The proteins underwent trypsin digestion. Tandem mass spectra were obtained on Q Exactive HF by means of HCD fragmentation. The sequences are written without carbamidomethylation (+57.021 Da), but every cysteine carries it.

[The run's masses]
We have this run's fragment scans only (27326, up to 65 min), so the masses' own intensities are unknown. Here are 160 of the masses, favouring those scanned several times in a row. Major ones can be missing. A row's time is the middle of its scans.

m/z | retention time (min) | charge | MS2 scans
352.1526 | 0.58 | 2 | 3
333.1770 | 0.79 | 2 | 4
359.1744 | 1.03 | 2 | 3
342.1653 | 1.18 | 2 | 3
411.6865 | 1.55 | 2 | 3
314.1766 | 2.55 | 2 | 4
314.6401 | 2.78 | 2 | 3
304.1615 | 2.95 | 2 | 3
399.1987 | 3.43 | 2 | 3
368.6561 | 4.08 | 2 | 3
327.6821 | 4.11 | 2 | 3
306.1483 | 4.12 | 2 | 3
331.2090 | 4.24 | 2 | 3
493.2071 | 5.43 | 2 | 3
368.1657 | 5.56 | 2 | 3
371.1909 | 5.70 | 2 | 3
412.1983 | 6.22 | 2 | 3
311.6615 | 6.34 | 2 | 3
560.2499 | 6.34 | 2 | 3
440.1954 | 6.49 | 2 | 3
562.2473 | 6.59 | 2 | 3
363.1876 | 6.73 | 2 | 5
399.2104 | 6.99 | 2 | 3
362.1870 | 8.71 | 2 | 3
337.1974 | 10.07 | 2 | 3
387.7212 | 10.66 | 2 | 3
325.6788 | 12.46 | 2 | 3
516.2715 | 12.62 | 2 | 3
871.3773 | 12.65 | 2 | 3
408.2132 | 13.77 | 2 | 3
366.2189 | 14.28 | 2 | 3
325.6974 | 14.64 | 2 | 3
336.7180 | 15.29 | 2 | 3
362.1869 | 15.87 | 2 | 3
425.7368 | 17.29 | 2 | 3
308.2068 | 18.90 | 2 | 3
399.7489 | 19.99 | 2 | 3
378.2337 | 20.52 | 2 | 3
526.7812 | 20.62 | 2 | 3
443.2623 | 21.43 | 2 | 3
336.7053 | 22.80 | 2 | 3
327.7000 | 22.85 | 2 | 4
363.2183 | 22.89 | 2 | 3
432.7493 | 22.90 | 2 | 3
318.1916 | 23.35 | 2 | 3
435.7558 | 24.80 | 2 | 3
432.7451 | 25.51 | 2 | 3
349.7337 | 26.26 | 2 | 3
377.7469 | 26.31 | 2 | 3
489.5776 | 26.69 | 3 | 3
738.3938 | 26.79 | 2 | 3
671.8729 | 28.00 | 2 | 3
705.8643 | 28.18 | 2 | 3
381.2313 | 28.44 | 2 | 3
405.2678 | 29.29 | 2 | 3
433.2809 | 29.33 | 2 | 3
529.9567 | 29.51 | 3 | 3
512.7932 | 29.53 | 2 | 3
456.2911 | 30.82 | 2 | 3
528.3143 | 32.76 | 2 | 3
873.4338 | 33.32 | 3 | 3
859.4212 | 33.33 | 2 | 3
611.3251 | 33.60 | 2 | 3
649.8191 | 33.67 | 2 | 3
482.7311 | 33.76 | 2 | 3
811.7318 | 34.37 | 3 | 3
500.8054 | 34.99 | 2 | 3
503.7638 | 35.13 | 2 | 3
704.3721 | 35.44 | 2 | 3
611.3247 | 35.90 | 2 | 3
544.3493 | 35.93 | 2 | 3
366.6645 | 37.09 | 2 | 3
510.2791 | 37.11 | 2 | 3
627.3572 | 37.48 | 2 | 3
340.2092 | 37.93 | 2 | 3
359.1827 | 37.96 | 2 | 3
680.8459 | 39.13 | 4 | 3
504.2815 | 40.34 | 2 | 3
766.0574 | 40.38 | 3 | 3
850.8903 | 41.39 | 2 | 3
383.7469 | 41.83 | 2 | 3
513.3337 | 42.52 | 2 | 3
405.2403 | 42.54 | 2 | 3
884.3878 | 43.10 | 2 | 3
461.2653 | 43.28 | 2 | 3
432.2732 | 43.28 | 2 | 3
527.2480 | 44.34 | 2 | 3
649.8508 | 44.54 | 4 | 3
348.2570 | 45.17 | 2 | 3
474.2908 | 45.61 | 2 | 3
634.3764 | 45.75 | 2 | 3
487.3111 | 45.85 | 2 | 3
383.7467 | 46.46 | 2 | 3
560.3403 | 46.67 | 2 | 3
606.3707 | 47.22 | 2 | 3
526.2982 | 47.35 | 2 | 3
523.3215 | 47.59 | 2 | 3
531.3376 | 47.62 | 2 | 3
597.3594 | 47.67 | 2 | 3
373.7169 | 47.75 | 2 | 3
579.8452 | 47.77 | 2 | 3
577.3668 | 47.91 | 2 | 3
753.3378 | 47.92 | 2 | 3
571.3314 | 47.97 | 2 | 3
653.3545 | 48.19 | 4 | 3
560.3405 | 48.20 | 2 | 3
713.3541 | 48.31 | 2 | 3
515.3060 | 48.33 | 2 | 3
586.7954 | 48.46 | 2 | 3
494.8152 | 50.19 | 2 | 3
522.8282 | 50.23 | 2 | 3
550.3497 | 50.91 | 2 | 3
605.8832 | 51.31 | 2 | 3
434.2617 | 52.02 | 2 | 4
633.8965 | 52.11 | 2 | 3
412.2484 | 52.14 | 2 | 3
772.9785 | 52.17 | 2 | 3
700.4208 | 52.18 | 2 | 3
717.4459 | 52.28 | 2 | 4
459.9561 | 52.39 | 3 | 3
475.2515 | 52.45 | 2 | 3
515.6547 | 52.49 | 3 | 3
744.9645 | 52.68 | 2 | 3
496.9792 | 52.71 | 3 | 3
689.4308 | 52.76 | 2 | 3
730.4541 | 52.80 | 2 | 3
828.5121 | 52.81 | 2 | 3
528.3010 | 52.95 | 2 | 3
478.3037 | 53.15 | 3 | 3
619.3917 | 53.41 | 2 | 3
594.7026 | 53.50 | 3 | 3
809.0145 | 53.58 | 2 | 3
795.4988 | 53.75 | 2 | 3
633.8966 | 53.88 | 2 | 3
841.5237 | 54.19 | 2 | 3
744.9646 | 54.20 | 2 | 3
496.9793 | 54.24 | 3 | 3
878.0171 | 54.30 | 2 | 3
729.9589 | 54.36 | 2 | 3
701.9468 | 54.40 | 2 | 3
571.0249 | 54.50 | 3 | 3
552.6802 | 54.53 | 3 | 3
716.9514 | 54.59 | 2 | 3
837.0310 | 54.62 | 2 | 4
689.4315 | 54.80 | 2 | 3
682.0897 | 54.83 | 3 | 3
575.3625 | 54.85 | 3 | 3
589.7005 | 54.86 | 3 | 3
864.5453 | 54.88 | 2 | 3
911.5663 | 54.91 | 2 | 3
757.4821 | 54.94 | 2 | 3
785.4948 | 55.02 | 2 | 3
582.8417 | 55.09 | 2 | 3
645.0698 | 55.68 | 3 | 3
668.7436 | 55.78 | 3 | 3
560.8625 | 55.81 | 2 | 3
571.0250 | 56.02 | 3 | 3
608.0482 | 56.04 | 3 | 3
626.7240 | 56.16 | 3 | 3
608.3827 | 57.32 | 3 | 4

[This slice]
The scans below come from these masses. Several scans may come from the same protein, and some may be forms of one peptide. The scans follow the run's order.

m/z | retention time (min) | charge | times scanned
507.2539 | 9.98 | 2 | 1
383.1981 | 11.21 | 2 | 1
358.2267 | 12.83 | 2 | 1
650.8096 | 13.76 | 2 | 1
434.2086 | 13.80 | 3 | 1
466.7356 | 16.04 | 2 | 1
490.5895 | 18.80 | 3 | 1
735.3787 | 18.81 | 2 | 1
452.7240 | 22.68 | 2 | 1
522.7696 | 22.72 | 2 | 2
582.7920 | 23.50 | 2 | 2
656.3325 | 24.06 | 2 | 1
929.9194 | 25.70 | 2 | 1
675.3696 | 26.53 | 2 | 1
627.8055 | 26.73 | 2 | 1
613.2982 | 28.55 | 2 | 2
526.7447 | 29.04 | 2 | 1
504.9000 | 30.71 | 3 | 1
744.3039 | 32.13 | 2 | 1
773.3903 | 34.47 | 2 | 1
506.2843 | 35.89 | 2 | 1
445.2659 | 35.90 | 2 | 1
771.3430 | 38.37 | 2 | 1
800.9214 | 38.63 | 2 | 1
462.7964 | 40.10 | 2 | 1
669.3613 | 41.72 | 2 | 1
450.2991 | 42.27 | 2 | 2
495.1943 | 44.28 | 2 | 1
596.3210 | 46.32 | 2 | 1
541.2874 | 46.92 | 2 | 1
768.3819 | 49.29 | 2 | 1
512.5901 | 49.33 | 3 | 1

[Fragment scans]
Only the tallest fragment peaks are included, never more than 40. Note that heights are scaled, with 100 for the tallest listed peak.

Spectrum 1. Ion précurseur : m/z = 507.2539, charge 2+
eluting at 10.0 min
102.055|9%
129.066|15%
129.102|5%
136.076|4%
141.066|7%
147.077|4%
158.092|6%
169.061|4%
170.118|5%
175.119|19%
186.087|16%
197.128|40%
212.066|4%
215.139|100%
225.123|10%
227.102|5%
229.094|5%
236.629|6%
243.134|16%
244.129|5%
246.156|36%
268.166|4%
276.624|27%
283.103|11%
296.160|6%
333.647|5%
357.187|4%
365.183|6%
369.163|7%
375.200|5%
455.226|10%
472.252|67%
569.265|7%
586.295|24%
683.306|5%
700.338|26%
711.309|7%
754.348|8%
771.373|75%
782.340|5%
Top candidate: EIANNPEAR
How sure: secure, 99%
Ion assignments: a2 (215.14), y7 (771.37), y4 (472.25), y2 (246.16), y6 (700.34), y5 (586.30), y1 (175.12), int. AN (186.09), b2 (243.13), y4-NH3 (455.23), b2-H2O (225.12), a1 (102.06), y7-NH3 (754.35), y5-NH3 (569.27), y1-NH3 (158.09), y4 2+ (236.63), b3-H2O (296.16), y6-NH3 (683.31), int. PE (227.10), int. NN (229.09), y3 (375.20), y3-H2O (357.19)

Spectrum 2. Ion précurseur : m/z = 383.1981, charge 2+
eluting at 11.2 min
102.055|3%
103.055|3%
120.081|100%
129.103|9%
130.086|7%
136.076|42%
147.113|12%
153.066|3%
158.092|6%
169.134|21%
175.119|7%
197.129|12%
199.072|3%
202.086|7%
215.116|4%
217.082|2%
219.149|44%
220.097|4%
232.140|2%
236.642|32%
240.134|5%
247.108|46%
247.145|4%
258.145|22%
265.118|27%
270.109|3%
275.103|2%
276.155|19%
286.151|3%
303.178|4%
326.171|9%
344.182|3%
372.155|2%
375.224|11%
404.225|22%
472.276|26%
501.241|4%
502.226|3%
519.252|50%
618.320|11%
Top candidate: FVDTAGR
How sure: secure, 99%
Ion assignments: Imm-F (120.08), y5 (519.25), a2 (219.15), y4 (404.23), y6 (618.32), y1 (175.12), y1-NH3 (158.09), y3 (303.18), y5-H2O (501.24), y2-NH3 (215.12), b2 (247.15), y3-NH3 (286.15), y5-NH3 (502.23), int. DT-H2O (199.07), int. DT (217.08), y2 (232.14)

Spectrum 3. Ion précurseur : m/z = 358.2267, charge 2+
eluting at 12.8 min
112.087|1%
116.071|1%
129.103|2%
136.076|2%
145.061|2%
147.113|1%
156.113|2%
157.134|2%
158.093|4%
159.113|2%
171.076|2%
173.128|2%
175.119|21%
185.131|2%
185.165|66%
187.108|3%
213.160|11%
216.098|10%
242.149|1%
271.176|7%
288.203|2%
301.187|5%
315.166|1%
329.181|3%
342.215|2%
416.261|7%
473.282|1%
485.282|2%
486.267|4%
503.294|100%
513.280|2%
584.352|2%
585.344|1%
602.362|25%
Top candidate: IVSGAIR
How sure: secure, 99%
Ion assignments: y5 (503.29), a2 (185.17), y6 (602.36), y1 (175.12), b2 (213.16), int. SGA (216.10), y4 (416.26), y2-NH3 (271.18), y1-NH3 (158.09), y5-NH3 (486.27), int. SGAI (329.18), int. VS (187.11), int. VS-CO (159.11), y3-NH3 (342.22), y6-H2O (584.35), y5-H2O (485.28), int. SG (145.06), y2 (288.20), int. GAI (242.15), Imm-R-NH3 (112.09), int. VSGA (315.17)

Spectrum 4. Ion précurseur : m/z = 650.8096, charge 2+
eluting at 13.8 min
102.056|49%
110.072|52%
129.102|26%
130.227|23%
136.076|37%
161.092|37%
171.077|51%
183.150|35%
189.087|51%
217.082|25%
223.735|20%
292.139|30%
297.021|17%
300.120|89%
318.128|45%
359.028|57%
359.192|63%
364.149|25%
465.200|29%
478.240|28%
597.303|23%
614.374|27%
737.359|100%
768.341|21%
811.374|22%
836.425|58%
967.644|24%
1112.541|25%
Top candidate: TSEFVSPGHPDK
How sure: favoured, 80%
Also possible: none of these (outside chance, 20%)
Ion assignments: y7 (737.36), b3-H2O (300.12), y3 (359.19), y8 (836.43), Imm-H (110.07), b2 (189.09), b2-H2O (171.08), Imm-E (102.06), b3 (318.13), a2 (161.09), int. PGH (292.14), b4 (465.20), y4-H2O (478.24), y1-H2O (129.10), y10 (1112.54), int. SEF (364.15), int. SE (217.08)

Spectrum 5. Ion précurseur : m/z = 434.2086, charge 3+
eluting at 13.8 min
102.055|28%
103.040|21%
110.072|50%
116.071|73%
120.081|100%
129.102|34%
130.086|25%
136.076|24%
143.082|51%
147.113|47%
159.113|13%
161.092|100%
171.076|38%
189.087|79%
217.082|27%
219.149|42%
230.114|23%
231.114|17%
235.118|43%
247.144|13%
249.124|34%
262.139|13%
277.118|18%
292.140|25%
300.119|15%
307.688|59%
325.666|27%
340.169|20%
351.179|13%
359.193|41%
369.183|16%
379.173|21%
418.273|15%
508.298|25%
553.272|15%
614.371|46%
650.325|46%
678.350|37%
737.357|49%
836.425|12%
Top candidate: TSEFVSPGHPDK
How sure: secure, 99%
Ion assignments: a2 (161.09), Imm-F (120.08), b2 (189.09), Imm-H (110.07), y7 (737.36), y1 (147.11), y6 (650.33), int. HP (235.12), int. FV-CO (219.15), y3 (359.19), b2-H2O (171.08), y1-H2O (129.10), int. EF-CO (249.12), Imm-E (102.06), int. SE (217.08), y6 2+ (325.67), y1-NH3 (130.09), int. PGH (292.14), int. SPGH (379.17), int. EF (277.12), y7 2+ (369.18), y5 (553.27), b3-H2O (300.12), int. FV (247.14), y2 (262.14), y8 (836.43)

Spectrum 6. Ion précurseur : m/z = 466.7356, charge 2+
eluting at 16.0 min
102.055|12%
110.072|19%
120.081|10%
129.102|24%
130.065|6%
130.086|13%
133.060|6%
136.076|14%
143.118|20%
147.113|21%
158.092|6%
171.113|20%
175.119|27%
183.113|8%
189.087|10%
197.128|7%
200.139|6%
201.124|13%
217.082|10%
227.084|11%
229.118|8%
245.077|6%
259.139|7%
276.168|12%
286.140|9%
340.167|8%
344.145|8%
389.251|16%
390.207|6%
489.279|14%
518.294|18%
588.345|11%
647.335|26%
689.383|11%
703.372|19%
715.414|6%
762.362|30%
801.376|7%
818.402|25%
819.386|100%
Top candidate: LGDEEITR
How sure: secure, 99%
Ion assignments: y7 (819.39), y6 (762.36), y1 (175.12), y5 (647.34), a2 (143.12), b2 (171.11), y4 (518.29), y3 (389.25), y2 (276.17), Imm-E (102.06), int. DE-CO (217.08), b3 (286.14), y2-NH3 (259.14), y7-H2O (801.38), int. DE (245.08), y1-NH3 (158.09)

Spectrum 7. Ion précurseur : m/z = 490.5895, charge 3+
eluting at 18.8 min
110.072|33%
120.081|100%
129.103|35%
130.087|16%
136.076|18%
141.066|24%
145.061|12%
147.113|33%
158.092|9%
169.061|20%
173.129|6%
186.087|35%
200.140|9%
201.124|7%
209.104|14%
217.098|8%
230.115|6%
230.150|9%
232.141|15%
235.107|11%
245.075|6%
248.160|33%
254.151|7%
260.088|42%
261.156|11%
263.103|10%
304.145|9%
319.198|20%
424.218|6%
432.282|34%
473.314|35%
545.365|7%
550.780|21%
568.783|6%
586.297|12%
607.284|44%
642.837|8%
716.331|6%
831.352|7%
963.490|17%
Top candidate: ANIAHGCNSILATK
How sure: secure, 99%
Ion assignments: b2 (186.09), y1-H2O (129.10), y4 (432.28), y1 (147.11), y2 (248.16), Imm-H (110.07), y10 2+ (550.78), y3 (319.20), b2-NH3 (169.06), y9 (963.49), y1-NH3 (130.09), int. AH (209.10), y11 2+ (586.30), y2-H2O (230.15), a2 (158.09), y12 2+ (642.84), int. SI (201.12), y5 (545.37), int. SI-CO (173.13)

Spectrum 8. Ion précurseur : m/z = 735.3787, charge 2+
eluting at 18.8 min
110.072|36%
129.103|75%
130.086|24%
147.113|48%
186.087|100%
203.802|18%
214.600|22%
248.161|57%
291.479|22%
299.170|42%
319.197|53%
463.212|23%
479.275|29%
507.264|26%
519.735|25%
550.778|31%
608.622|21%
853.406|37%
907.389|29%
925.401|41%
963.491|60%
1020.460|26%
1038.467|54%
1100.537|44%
Same neutral mass as scan 7, at another charge and at about the same time. Shared peaks include scan 7's b2, y1, y2, y3, y9 and y10 2+.
Top candidate: ANIAHGCNSILATK
How sure: secure, 99%
Ion assignments: b2 (186.09), y1-H2O (129.10), y9 (963.49), y2 (248.16), b10 (1038.47), y3 (319.20), y1 (147.11), y10 (1100.54), b3 (299.17), b9 (925.40), Imm-H (110.07), y10 2+ (550.78), b9-H2O (907.39), a5 (479.28), b5 (507.26), b10-H2O (1020.46), b10 2+ (519.74), y1-NH3 (130.09)

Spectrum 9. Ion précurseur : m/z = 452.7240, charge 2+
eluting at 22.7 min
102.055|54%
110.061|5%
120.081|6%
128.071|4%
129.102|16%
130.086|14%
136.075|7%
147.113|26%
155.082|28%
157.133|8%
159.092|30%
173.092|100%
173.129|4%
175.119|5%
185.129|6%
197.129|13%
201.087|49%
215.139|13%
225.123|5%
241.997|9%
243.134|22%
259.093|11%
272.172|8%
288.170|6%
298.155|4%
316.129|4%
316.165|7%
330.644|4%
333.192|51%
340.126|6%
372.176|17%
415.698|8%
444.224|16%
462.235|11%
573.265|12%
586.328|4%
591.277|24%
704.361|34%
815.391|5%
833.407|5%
Top candidate: AEIEEWK
How sure: secure, 99%
Ion assignments: a2 (173.09), Imm-E (102.06), y2 (333.19), b2 (201.09), y5 (704.36), Imm-W (159.09), y1 (147.11), y4 (591.28), int. EI (243.13), int. EIE (372.18), y1-H2O (129.10), y3-H2O (444.22), y1-NH3 (130.09), int. EI-CO (215.14), y4-H2O (573.27), y3 (462.24), int. EE (259.09), y2-NH3 (316.17), y6 (833.41), int. EI-H2O (225.12), y6-H2O (815.39), int. EW (316.13)

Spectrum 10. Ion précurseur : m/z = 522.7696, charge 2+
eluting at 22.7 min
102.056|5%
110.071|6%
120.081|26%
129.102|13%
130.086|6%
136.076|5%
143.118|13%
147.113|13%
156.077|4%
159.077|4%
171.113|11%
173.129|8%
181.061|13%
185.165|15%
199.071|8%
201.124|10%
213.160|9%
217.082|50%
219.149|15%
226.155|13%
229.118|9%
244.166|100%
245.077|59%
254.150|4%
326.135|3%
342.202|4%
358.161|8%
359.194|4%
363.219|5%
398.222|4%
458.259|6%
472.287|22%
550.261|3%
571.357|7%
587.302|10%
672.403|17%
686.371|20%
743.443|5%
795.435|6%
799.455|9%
Top candidate: DEIVEVDPK via the M+1 peak
How sure: secure, 99%
Ion assignments: y2 (244.17), b2 (245.08), a2 (217.08), y6 (686.37), int. IV-CO (185.17), y1 (147.11), y1-H2O (129.10), y2-H2O (226.16), y5 (587.30), int. VE-CO (201.12), int. IV (213.16), y7 (799.46), int. VE (229.12), b3 (358.16), y4 (458.26), y1-NH3 (130.09), Imm-E (102.06), y3 (359.19), int. EIV (342.20)

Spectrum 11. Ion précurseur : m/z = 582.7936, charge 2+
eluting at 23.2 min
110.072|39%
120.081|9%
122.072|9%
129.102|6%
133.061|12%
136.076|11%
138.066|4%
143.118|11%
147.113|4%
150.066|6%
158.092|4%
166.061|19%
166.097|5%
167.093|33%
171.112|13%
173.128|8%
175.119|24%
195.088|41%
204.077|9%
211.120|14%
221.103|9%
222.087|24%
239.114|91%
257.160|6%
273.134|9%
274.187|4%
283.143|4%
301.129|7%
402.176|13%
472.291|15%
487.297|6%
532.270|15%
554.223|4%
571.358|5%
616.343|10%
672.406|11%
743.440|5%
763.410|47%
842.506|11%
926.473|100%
Top candidate: THYFENVVR
How sure: secure, 99%
Ion assignments: y7 (926.47), b2 (239.11), y6 (763.41), Imm-H (110.07), y1 (175.12), y8 2+ (532.27), a2 (211.12), b3 (402.18), Imm-Y (136.08), y5 (616.34), b2-H2O (221.10), Imm-F (120.08), int. HY-CO (273.13), int. HY (301.13), y4 (487.30), y2-NH3 (257.16), int. YFEN (554.22), y2 (274.19), y1-NH3 (158.09)

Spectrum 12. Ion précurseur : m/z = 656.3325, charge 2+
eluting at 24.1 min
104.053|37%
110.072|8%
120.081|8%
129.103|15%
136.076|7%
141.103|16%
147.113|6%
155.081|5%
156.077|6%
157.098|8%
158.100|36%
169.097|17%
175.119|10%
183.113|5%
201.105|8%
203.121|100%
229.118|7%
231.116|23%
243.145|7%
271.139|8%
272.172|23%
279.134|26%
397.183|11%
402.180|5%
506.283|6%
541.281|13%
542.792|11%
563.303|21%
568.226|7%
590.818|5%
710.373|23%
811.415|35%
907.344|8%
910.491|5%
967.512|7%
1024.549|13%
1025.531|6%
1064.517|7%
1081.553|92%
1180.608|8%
Top candidate: MVGGGVTFGPHPR
How sure: secure, 99%
Ion assignments: a2 (203.12), y11 (1081.55), Imm-M (104.05), y7 (811.42), y6 (710.37), y2 (272.17), b2 (231.12), y5 (563.30), int. VG-CO (129.10), y11 2+ (541.28), y1 (175.12), Imm-F (120.08), int. VG (157.10), y12 (1180.61), Imm-H (110.07), int. VGGG (271.14), y11-NH3 (1064.52), y9 (967.51), y4 (506.28), y12 2+ (590.82), y8 (910.49), b5 (402.18), int. GP (155.08)

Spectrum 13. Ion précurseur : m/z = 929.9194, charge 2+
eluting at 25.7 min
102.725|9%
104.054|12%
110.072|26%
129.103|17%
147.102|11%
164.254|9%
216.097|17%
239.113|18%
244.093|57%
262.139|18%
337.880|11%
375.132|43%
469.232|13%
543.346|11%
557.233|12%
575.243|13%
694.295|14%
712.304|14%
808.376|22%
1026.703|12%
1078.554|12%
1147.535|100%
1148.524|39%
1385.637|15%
Top candidate: NEMVTHPLEEACSVDK
How sure: probable, 90%
Ion assignments: y10 (1147.54), b2 (244.09), b3 (375.13), Imm-H (110.07), y14 2+ (808.38), int. TH (239.11), y2 (262.14), y1-H2O (129.10), a2 (216.10), y12 (1385.64), b6 (712.30), b6-H2O (694.30), b5 (575.24), b5-H2O (557.23), Imm-M (104.05)

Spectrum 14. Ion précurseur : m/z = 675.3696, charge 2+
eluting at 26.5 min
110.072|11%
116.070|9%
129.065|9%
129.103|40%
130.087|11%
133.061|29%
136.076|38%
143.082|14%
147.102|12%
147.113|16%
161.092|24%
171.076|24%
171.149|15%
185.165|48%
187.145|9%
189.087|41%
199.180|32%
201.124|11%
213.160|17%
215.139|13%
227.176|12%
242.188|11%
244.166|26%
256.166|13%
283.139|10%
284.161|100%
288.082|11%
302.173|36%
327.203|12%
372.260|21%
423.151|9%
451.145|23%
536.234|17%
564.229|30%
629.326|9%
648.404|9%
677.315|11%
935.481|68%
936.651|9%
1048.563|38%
Top candidate: STIIGDDYIKPK
How sure: secure, 99%
Ion assignments: b3-H2O (284.16), y8 (935.48), b2 (189.09), y1-H2O (129.10), y9 (1048.56), Imm-Y (136.08), b3 (302.17), int. II-CO (199.18), y2 (244.17), b2-H2O (171.08), a2 (161.09), int. GDDY (451.15), y3 (372.26), y1 (147.11), int. TI (215.14), int. II (227.18), y1-NH3 (130.09), int. GDD (288.08), int. IK (242.19), y5 (648.40), int. TI-CO (187.15)

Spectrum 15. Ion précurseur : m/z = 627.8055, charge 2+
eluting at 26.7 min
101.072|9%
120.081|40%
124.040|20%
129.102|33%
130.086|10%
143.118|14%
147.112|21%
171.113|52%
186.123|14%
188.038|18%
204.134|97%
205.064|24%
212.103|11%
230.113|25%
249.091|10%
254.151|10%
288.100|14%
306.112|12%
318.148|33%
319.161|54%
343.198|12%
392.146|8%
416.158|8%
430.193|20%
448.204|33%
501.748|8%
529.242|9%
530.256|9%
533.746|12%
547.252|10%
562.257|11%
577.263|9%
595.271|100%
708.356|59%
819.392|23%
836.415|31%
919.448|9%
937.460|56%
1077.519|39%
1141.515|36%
Top candidate: IGM[Oxidation]TQIFEDGK
How sure: secure, 99%
Ion assignments: y5 (595.27), y2 (204.13), y6 (708.36), y8 (937.46), y3 (319.16), b2 (171.11), Imm-F (120.08), y10-CH4SO (1077.52), y10 (1141.52), b3 (318.15), y1-H2O (129.10), y4 (448.20), y7 (836.42), int. TQ (230.11), int. GM[Oxidation] (205.06), y7-NH3 (819.39), y1 (147.11), y4-H2O (430.19), int. GM[Oxidation]T-H2O (288.10), a2 (143.12), y2-H2O (186.12), int. TQI (343.20), y9-H2O 2+ (533.75), int. GM[Oxidation]T (306.11), int. TQ-H2O (212.10), y10-H2O 2+ (562.26), y1-NH3 (130.09), b5 (547.25), int. M[Oxidation]T (249.09), b3-CH4SO (254.15), y8-H2O (919.45), Imm-Q (101.07), b5-H2O (529.24), y5-H2O (577.26), int. FED (392.15)

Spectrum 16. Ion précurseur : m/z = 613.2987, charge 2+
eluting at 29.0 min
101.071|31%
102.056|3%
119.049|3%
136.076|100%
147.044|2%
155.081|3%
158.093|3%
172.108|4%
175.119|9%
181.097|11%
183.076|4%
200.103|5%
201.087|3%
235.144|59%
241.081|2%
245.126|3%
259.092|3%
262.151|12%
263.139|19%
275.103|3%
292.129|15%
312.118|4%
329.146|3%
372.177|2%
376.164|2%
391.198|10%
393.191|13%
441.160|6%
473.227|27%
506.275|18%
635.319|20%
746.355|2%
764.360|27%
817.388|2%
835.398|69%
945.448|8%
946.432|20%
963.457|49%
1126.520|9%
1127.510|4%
Top candidate: VYQAEELMSR
How sure: secure, 99%
Ion assignments: Imm-Y (136.08), y7 (835.40), a2 (235.14), y8 (963.46), Imm-Q (101.07), y6 (764.36), y8-H2O 2+ (473.23), y5 (635.32), b8-H2O (946.43), b2 (263.14), y4 (506.28), int. YQ (292.13), y3 (393.19), y2 (262.15), b3 (391.20), y1 (175.12), y9 (1126.52), y8-H2O (945.45), int. QA (200.10), int. AE-H2O (183.08), int. QA-CO (172.11), Imm-E (102.06), int. EE (259.09), int. AE (201.09), b2-H2O (245.13), y1-NH3 (158.09), int. QAE (329.15), y6-H2O (746.36), int. EE-H2O (241.08), int. EEL (372.18), y7-H2O (817.39), y3-NH3 (376.16)

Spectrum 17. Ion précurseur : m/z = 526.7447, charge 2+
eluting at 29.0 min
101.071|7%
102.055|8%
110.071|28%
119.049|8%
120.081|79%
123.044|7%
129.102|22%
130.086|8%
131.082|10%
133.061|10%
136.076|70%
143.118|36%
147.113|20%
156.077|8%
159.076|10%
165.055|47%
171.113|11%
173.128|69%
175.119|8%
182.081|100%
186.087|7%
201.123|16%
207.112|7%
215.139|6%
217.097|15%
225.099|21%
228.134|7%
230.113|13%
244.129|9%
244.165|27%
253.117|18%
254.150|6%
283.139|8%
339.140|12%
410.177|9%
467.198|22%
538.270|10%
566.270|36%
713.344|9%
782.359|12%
Top candidate: SHNAGVFSAY
How sure: secure, 99%
Ion assignments: y1 (182.08), Imm-F (120.08), Imm-Y (136.08), b6 (566.27), Imm-H (110.07), b5 (467.20), b2 (225.10), y2 (253.12), b3 (339.14), b8-H2O (782.36), int. SA (159.08), int. SA-CO (131.08), a6 (538.27), b4 (410.18), b7 (713.34), int. NA (186.09), int. AGV (228.13)

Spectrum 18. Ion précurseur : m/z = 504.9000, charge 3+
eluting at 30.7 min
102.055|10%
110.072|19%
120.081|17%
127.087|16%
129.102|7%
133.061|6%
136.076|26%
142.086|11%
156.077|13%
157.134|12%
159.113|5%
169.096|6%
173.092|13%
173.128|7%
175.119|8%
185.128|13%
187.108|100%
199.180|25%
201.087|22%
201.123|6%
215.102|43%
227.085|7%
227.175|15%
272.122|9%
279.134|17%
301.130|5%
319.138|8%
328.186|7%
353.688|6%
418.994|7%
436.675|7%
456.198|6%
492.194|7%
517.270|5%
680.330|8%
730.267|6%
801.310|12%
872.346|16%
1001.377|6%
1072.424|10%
Top candidate: DVLLAEAANCHYH
How sure: secure, 99%
Ion assignments: a2 (187.11), b2 (215.10), Imm-Y (136.08), int. LL-CO (199.18), int. AE (201.09), Imm-H (110.07), y7 (872.35), int. LL (227.18), y1 (156.08), int. AE-CO (173.09), int. LA (185.13), y6 (801.31), int. LA-CO (157.13), y9 (1072.42), Imm-E (102.06), int. AEA (272.12), y2 (319.14), y7 2+ (436.68), b3 (328.19), y8-H2O 2+ (492.19), y5 (730.27), y3 (456.20), y8 (1001.38), y2-H2O (301.13)

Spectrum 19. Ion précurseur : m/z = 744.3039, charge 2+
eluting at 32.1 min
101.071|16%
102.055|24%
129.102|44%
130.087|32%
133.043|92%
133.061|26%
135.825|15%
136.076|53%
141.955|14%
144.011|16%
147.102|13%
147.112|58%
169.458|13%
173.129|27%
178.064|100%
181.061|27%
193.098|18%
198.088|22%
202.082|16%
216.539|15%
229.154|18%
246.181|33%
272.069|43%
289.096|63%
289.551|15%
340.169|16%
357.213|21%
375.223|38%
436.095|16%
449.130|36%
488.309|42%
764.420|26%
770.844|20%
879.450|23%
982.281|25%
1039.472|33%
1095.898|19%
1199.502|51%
Top candidate: CQCCDFEIEVK
How sure: secure, 99%
Ion assignments: a1 (133.04), b2 (289.10), y1 (147.11), y9 (1199.50), y1-H2O (129.10), b2-NH3 (272.07), y4 (488.31), y3 (375.22), b3 (449.13), y2 (246.18), y8 (1039.47), y1-NH3 (130.09), y6 (764.42), b7-H2O (982.28), Imm-E (102.06), y7 (879.45), y3-H2O (357.21), y2-NH3 (229.15), Imm-Q (101.07), int. CCD (436.10)

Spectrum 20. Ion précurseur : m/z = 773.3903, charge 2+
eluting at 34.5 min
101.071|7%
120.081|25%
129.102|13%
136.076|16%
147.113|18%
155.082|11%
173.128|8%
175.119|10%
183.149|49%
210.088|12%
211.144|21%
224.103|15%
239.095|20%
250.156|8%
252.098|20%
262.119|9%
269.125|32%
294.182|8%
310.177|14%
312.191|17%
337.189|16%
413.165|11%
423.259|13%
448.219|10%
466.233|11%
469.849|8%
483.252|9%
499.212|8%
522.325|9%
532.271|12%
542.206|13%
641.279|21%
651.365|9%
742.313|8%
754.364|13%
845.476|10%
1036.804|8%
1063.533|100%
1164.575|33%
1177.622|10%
Top candidate: NGPITPEADEVLYK
How sure: secure, 99%
Ion assignments: y9 (1063.53), int. PI-CO (183.15), y10 (1164.58), b3 (269.13), int. PEADEV (641.28), int. PI (211.14), b3-NH3 (252.10), y1 (147.11), int. PIT (312.19), Imm-Y (136.08), y2 (310.18), y1-H2O (129.10), y3 (423.26), int. PEADE (542.21), y9 2+ (532.27), int. PEAD (413.17), b5-NH3 (466.23), int. GP (155.08), b5 (483.25), y5 (651.37), y4 (522.33), int. PIT-H2O (294.18)

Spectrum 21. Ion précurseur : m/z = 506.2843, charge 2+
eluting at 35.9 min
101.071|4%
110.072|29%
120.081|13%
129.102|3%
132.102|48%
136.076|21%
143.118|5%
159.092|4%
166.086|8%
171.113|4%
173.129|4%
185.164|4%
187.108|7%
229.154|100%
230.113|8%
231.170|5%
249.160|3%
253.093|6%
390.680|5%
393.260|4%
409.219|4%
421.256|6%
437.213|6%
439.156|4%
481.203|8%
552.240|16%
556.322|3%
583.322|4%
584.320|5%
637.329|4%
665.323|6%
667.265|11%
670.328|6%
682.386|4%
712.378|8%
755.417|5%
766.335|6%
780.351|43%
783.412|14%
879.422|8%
Top candidate: LGLHYQAPL
How sure: secure, 99%
Ion assignments: y2 (229.15), y1 (132.10), Imm-H (110.07), Imm-Y (136.08), b7 (783.41), b6 (712.38), b4 (421.26), b5 (584.32), a7 (755.42), a2 (143.12), a4 (393.26), b2 (171.11), Imm-Q (101.07), a5 (556.32)

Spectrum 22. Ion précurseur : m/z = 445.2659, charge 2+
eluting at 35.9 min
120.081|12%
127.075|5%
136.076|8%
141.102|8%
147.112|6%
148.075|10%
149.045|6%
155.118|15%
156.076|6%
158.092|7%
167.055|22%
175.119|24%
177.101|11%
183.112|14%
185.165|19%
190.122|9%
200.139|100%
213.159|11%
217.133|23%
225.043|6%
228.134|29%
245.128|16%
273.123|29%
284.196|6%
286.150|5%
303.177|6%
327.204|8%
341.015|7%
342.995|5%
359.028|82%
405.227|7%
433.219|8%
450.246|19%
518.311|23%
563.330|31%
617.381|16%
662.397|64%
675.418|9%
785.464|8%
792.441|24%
Top candidate: NIVIFGAR
How sure: secure, 98%
Ion assignments: a2 (200.14), y6 (662.40), y5 (563.33), b2 (228.13), y1 (175.12), y4 (450.25), int. IV-CO (185.17), Imm-F (120.08), int. IV (213.16), y4-NH3 (433.22), b3 (327.20), y1-NH3 (158.09), y3 (303.18), y3-NH3 (286.15)

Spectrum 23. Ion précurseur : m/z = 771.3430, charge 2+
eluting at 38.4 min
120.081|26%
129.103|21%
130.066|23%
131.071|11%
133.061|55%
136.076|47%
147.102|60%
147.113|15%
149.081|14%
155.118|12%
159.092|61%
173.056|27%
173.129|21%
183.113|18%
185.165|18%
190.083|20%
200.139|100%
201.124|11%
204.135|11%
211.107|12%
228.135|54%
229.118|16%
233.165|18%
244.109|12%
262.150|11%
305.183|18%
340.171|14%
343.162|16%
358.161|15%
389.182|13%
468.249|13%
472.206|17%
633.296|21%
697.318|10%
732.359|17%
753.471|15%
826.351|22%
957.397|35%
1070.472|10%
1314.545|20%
Top candidate: NLDELMENDYTGK
How sure: secure, 99%
Ion assignments: a2 (200.14), b2 (228.14), Imm-Y (136.08), y8 (957.40), y7 (826.35), y1-H2O (129.10), y11 (1314.55), y3 (305.18), b4 (472.21), int. LD (229.12), b3 (343.16), int. LDE (358.16), y1 (147.11), y4 (468.25), b2-NH3 (211.11), int. LD-CO (201.12), y2 (204.14), y6 (697.32), y9 (1070.47)

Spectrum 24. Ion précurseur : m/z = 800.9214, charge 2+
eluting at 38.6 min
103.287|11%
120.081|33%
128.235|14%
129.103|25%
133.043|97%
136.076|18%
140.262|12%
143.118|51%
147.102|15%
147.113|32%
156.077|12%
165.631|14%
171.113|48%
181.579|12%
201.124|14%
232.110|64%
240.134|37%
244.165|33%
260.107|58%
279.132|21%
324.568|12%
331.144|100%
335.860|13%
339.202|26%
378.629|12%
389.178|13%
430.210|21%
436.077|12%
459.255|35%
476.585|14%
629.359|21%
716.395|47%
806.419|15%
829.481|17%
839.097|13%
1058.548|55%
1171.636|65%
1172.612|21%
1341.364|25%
Top candidate: AVCVIDNLSGINTPK
How sure: secure, 99%
Ion assignments: b3 (331.14), Imm-C(cam) (133.04), y11 (1171.64), int. VC-CO (232.11), int. VC (260.11), y10 (1058.55), a2 (143.12), b2 (171.11), y7 (716.40), y4 (459.26), y2 (244.17), y1 (147.11), y1-H2O (129.10), b4 (430.21), y6 (629.36), y8 (829.48), int. LS (201.12)

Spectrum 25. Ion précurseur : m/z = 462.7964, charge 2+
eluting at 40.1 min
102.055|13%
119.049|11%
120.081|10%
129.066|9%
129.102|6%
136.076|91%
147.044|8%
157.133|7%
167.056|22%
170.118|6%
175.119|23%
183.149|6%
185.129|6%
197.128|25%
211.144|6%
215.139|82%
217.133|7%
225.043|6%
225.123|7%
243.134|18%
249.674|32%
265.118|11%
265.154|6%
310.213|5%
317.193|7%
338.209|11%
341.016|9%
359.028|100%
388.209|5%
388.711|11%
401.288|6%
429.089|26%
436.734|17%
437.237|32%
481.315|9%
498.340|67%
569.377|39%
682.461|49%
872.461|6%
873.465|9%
Top candidate: EIIAPLLR
How sure: secure, 99%
Ion assignments: a2 (215.14), y4 (498.34), y6 (682.46), y5 (569.38), y4 2+ (249.67), y1 (175.12), b2 (243.13), a1 (102.06), b3-H2O (338.21), y4-NH3 (481.32), int. IA-CO (157.13), b2-H2O (225.12), int. PL (211.14), int. PL-CO (183.15), int. IA (185.13), y3 (401.29)

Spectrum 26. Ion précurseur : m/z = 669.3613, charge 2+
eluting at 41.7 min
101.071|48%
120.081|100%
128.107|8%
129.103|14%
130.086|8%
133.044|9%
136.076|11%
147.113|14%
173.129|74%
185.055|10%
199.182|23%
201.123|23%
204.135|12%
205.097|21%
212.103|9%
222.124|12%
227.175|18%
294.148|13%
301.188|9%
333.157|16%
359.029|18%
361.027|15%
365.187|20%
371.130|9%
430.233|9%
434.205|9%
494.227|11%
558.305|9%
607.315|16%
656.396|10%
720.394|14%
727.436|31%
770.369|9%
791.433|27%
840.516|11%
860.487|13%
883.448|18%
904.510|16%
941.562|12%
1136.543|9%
Top candidate: FGQTLAILEAM[Oxidation]K
How sure: secure, 99%
Ion assignments: Imm-F (120.08), Imm-Q (101.07), y7-CH4SO (727.44), y7 (791.43), b2 (205.10), y3 (365.19), y5 (607.32), y8 (904.51), b3 (333.16), y1-H2O (129.10), y1 (147.11), y6 (720.39), y2 (294.15), y9-CH4SO (941.56), y8-CH4SO (840.52), y4 (494.23), y6-CH4SO (656.40), y10-H2O 2+ (558.31), y3-CH4SO (301.19), b4 (434.21), y1-NH3 (130.09)

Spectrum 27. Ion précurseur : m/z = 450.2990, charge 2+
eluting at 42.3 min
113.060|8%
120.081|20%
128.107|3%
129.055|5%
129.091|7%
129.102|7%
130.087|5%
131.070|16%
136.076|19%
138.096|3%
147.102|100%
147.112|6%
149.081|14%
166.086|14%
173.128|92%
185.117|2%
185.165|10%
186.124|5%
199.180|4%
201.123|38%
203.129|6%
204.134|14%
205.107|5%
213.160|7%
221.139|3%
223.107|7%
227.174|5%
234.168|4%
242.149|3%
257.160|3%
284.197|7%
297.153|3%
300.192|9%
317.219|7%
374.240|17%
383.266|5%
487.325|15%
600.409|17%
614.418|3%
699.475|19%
Top candidate: SLVLIGLGK
How sure: secure, 99%
Ion assignments: a2 (173.13), b2 (201.12), y7 (699.48), y4 (374.24), y6 (600.41), y5 (487.33), y2 (204.13), int. LV-CO (185.17), b3 (300.19), int. LIG (284.20), int. LV (213.16), y1-H2O (129.10), y3 (317.22), y1 (147.11), y2-H2O (186.12), int. LI (227.17), y1-NH3 (130.09), int. VLIG (383.27), int. LI-CO (199.18)

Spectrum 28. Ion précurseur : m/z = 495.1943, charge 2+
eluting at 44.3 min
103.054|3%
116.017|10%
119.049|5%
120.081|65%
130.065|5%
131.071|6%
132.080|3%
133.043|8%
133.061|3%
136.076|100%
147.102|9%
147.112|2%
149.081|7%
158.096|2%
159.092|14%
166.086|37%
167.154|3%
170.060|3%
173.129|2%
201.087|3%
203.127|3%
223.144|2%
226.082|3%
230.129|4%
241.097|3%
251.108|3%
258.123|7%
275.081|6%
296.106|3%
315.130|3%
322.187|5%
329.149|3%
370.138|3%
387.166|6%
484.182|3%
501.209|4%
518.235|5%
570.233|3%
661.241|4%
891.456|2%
Top candidate: WAENCYF
How sure: secure, 98%
Ion assignments: Imm-Y (136.08), Imm-F (120.08), y1 (166.09), Imm-W (159.09), Imm-C(cam) (133.04), b2 (258.12), b3 (387.17), int. NC (275.08), b5 (661.24), b4 (501.21), a2 (230.13), y2 (329.15), int. AEN (315.13), b4-NH3 (484.18), int. AE (201.09)

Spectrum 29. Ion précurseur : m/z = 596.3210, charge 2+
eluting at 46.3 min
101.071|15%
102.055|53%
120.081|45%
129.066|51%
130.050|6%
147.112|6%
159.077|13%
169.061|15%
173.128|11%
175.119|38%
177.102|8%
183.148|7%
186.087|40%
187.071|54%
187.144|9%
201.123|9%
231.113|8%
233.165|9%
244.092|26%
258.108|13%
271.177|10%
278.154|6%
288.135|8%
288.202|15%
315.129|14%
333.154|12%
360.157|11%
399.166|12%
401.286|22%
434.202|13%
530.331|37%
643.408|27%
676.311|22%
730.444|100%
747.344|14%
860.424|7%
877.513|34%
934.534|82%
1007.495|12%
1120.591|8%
Top candidate: AGEGFSLELIR
How sure: secure, 99%
Ion assignments: y6 (730.44), y8 (934.53), int. GE (187.07), Imm-E (102.06), b2 (129.07), Imm-F (120.08), y1 (175.12), y4 (530.33), y7 (877.51), y5 (643.41), int. GEG (244.09), y3 (401.29), y2 (288.20), int. GE-H2O (169.06), a2 (101.07), b4 (315.13), b3 (258.11), int. GE-CO (159.08), int. SL-CO (173.13), y2-NH3 (271.18), int. SL (201.12), y10 (1120.59)

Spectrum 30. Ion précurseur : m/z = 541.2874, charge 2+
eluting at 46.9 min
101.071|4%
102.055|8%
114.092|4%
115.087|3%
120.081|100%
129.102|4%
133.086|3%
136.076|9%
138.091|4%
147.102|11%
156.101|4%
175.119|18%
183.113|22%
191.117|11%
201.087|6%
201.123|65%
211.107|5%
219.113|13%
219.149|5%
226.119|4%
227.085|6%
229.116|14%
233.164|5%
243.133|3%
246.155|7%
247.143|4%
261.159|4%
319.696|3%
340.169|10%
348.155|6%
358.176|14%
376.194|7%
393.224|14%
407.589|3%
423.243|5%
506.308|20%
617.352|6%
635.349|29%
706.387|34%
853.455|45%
Top candidate: EVFAEIFAR
How sure: secure, 99%
Ion assignments: Imm-F (120.08), a2 (201.12), y7 (853.46), y6 (706.39), y5 (635.35), y4 (506.31), y1 (175.12), b3-H2O (358.18), y3 (393.22), b2 (229.12), int. FA (219.11), int. FA-CO (191.12), a1 (102.06), y2 (246.16), int. FAE (348.16), int. AE (201.09), b2-H2O (211.11), int. IF-CO (233.16), int. VF-CO (219.15), int. IF (261.16), int. VF (247.14), int. EI (243.13)

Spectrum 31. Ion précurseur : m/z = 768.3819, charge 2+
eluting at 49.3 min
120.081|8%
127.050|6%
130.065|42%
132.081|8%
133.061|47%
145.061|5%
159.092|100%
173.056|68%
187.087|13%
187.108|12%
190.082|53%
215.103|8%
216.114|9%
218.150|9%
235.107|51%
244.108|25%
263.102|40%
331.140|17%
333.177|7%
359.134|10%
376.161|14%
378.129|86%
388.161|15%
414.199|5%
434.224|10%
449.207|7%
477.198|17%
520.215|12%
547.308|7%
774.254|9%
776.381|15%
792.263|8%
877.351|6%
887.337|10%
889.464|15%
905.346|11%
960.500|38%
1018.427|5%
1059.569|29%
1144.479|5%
Top candidate: DFDVVAINDLTDAK
How sure: secure, 99%
Ion assignments: b3 (378.13), a2 (235.11), b2 (263.10), y9 (960.50), y10 (1059.57), b4 (477.20), y8 (889.46), y7 (776.38), y4 (434.22), y2 (218.15), Imm-F (120.08), y3 (333.18), y5 (547.31), int. AIND (414.20)

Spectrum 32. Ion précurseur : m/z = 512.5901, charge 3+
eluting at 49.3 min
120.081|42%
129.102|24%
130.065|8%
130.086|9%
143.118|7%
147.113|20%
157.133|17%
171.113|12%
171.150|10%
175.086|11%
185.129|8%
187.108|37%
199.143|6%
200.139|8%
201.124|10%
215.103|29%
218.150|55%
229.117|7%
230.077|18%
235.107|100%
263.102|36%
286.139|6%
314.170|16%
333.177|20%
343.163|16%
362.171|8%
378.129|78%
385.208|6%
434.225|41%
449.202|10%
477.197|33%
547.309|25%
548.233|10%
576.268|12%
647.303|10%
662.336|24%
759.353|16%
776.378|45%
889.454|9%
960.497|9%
The same neutral mass as scan 31, in a different charge state and at about the same time. Shared peaks include scan 31's b4, y2, y3, y4, y5, y7, y8 and y9.
Top candidate: DFDVVAINDLTDAK
How sure: secure, 99%
Ion assignments: a2 (235.11), b3 (378.13), y2 (218.15), y7 (776.38), Imm-F (120.08), y4 (434.23), int. DV-CO (187.11), b2 (263.10), b4 (477.20), int. DV (215.10), y5 (547.31), y6 (662.34), y1-H2O (129.10), y1 (147.11), y3 (333.18), int. ND (230.08), int. AI-CO (157.13), int. DVV (314.17), int. IND (343.16), y7-NH3 (759.35), b5 (576.27), int. VA (171.11), b6 (647.30), a4 (449.20), int. VV-CO (171.15), y2-NH3 (201.12), y1-NH3 (130.09), y8 (889.45), y9 (960.50), int. AI (185.13), y2-H2O (200.14), int. FDV (362.17), int. VA-CO (143.12), int. DL (229.12), int. DVVA (385.21), int. VV (199.14)

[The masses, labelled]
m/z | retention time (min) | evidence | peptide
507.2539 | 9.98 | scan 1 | EIANNPEAR
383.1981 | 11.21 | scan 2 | FVDTAGR
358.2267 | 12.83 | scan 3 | IVSGAIR
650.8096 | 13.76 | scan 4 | TSEFVSPGHPDK (uncertain)
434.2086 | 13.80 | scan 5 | TSEFVSPGHPDK
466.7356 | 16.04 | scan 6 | LGDEEITR
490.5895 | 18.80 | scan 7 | ANIAHGCNSILATK
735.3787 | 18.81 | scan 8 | ANIAHGCNSILATK
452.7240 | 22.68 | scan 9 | AEIEEWK
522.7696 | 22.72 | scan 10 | DEIVEVDPK via the M+1 peak
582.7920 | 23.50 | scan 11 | THYFENVVR
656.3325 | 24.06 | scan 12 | MVGGGVTFGPHPR
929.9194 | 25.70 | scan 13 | NEMVTHPLEEACSVDK
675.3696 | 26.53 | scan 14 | STIIGDDYIKPK
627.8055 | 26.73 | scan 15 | IGM[Oxidation]TQIFEDGK
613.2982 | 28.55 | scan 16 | VYQAEELMSR
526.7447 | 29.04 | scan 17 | SHNAGVFSAY
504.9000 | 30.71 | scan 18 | DVLLAEAANCHYH
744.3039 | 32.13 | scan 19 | CQCCDFEIEVK
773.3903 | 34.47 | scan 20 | NGPITPEADEVLYK
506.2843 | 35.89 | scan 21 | LGLHYQAPL
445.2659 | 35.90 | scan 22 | NIVIFGAR
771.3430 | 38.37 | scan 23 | NLDELMENDYTGK
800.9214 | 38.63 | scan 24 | AVCVIDNLSGINTPK
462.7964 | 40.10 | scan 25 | EIIAPLLR
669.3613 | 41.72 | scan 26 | FGQTLAILEAM[Oxidation]K
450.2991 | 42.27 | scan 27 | SLVLIGLGK
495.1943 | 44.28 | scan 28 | WAENCYF
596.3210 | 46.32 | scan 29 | AGEGFSLELIR
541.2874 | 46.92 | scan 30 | EVFAEIFAR
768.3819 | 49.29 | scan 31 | DFDVVAINDLTDAK
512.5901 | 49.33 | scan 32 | DFDVVAINDLTDAK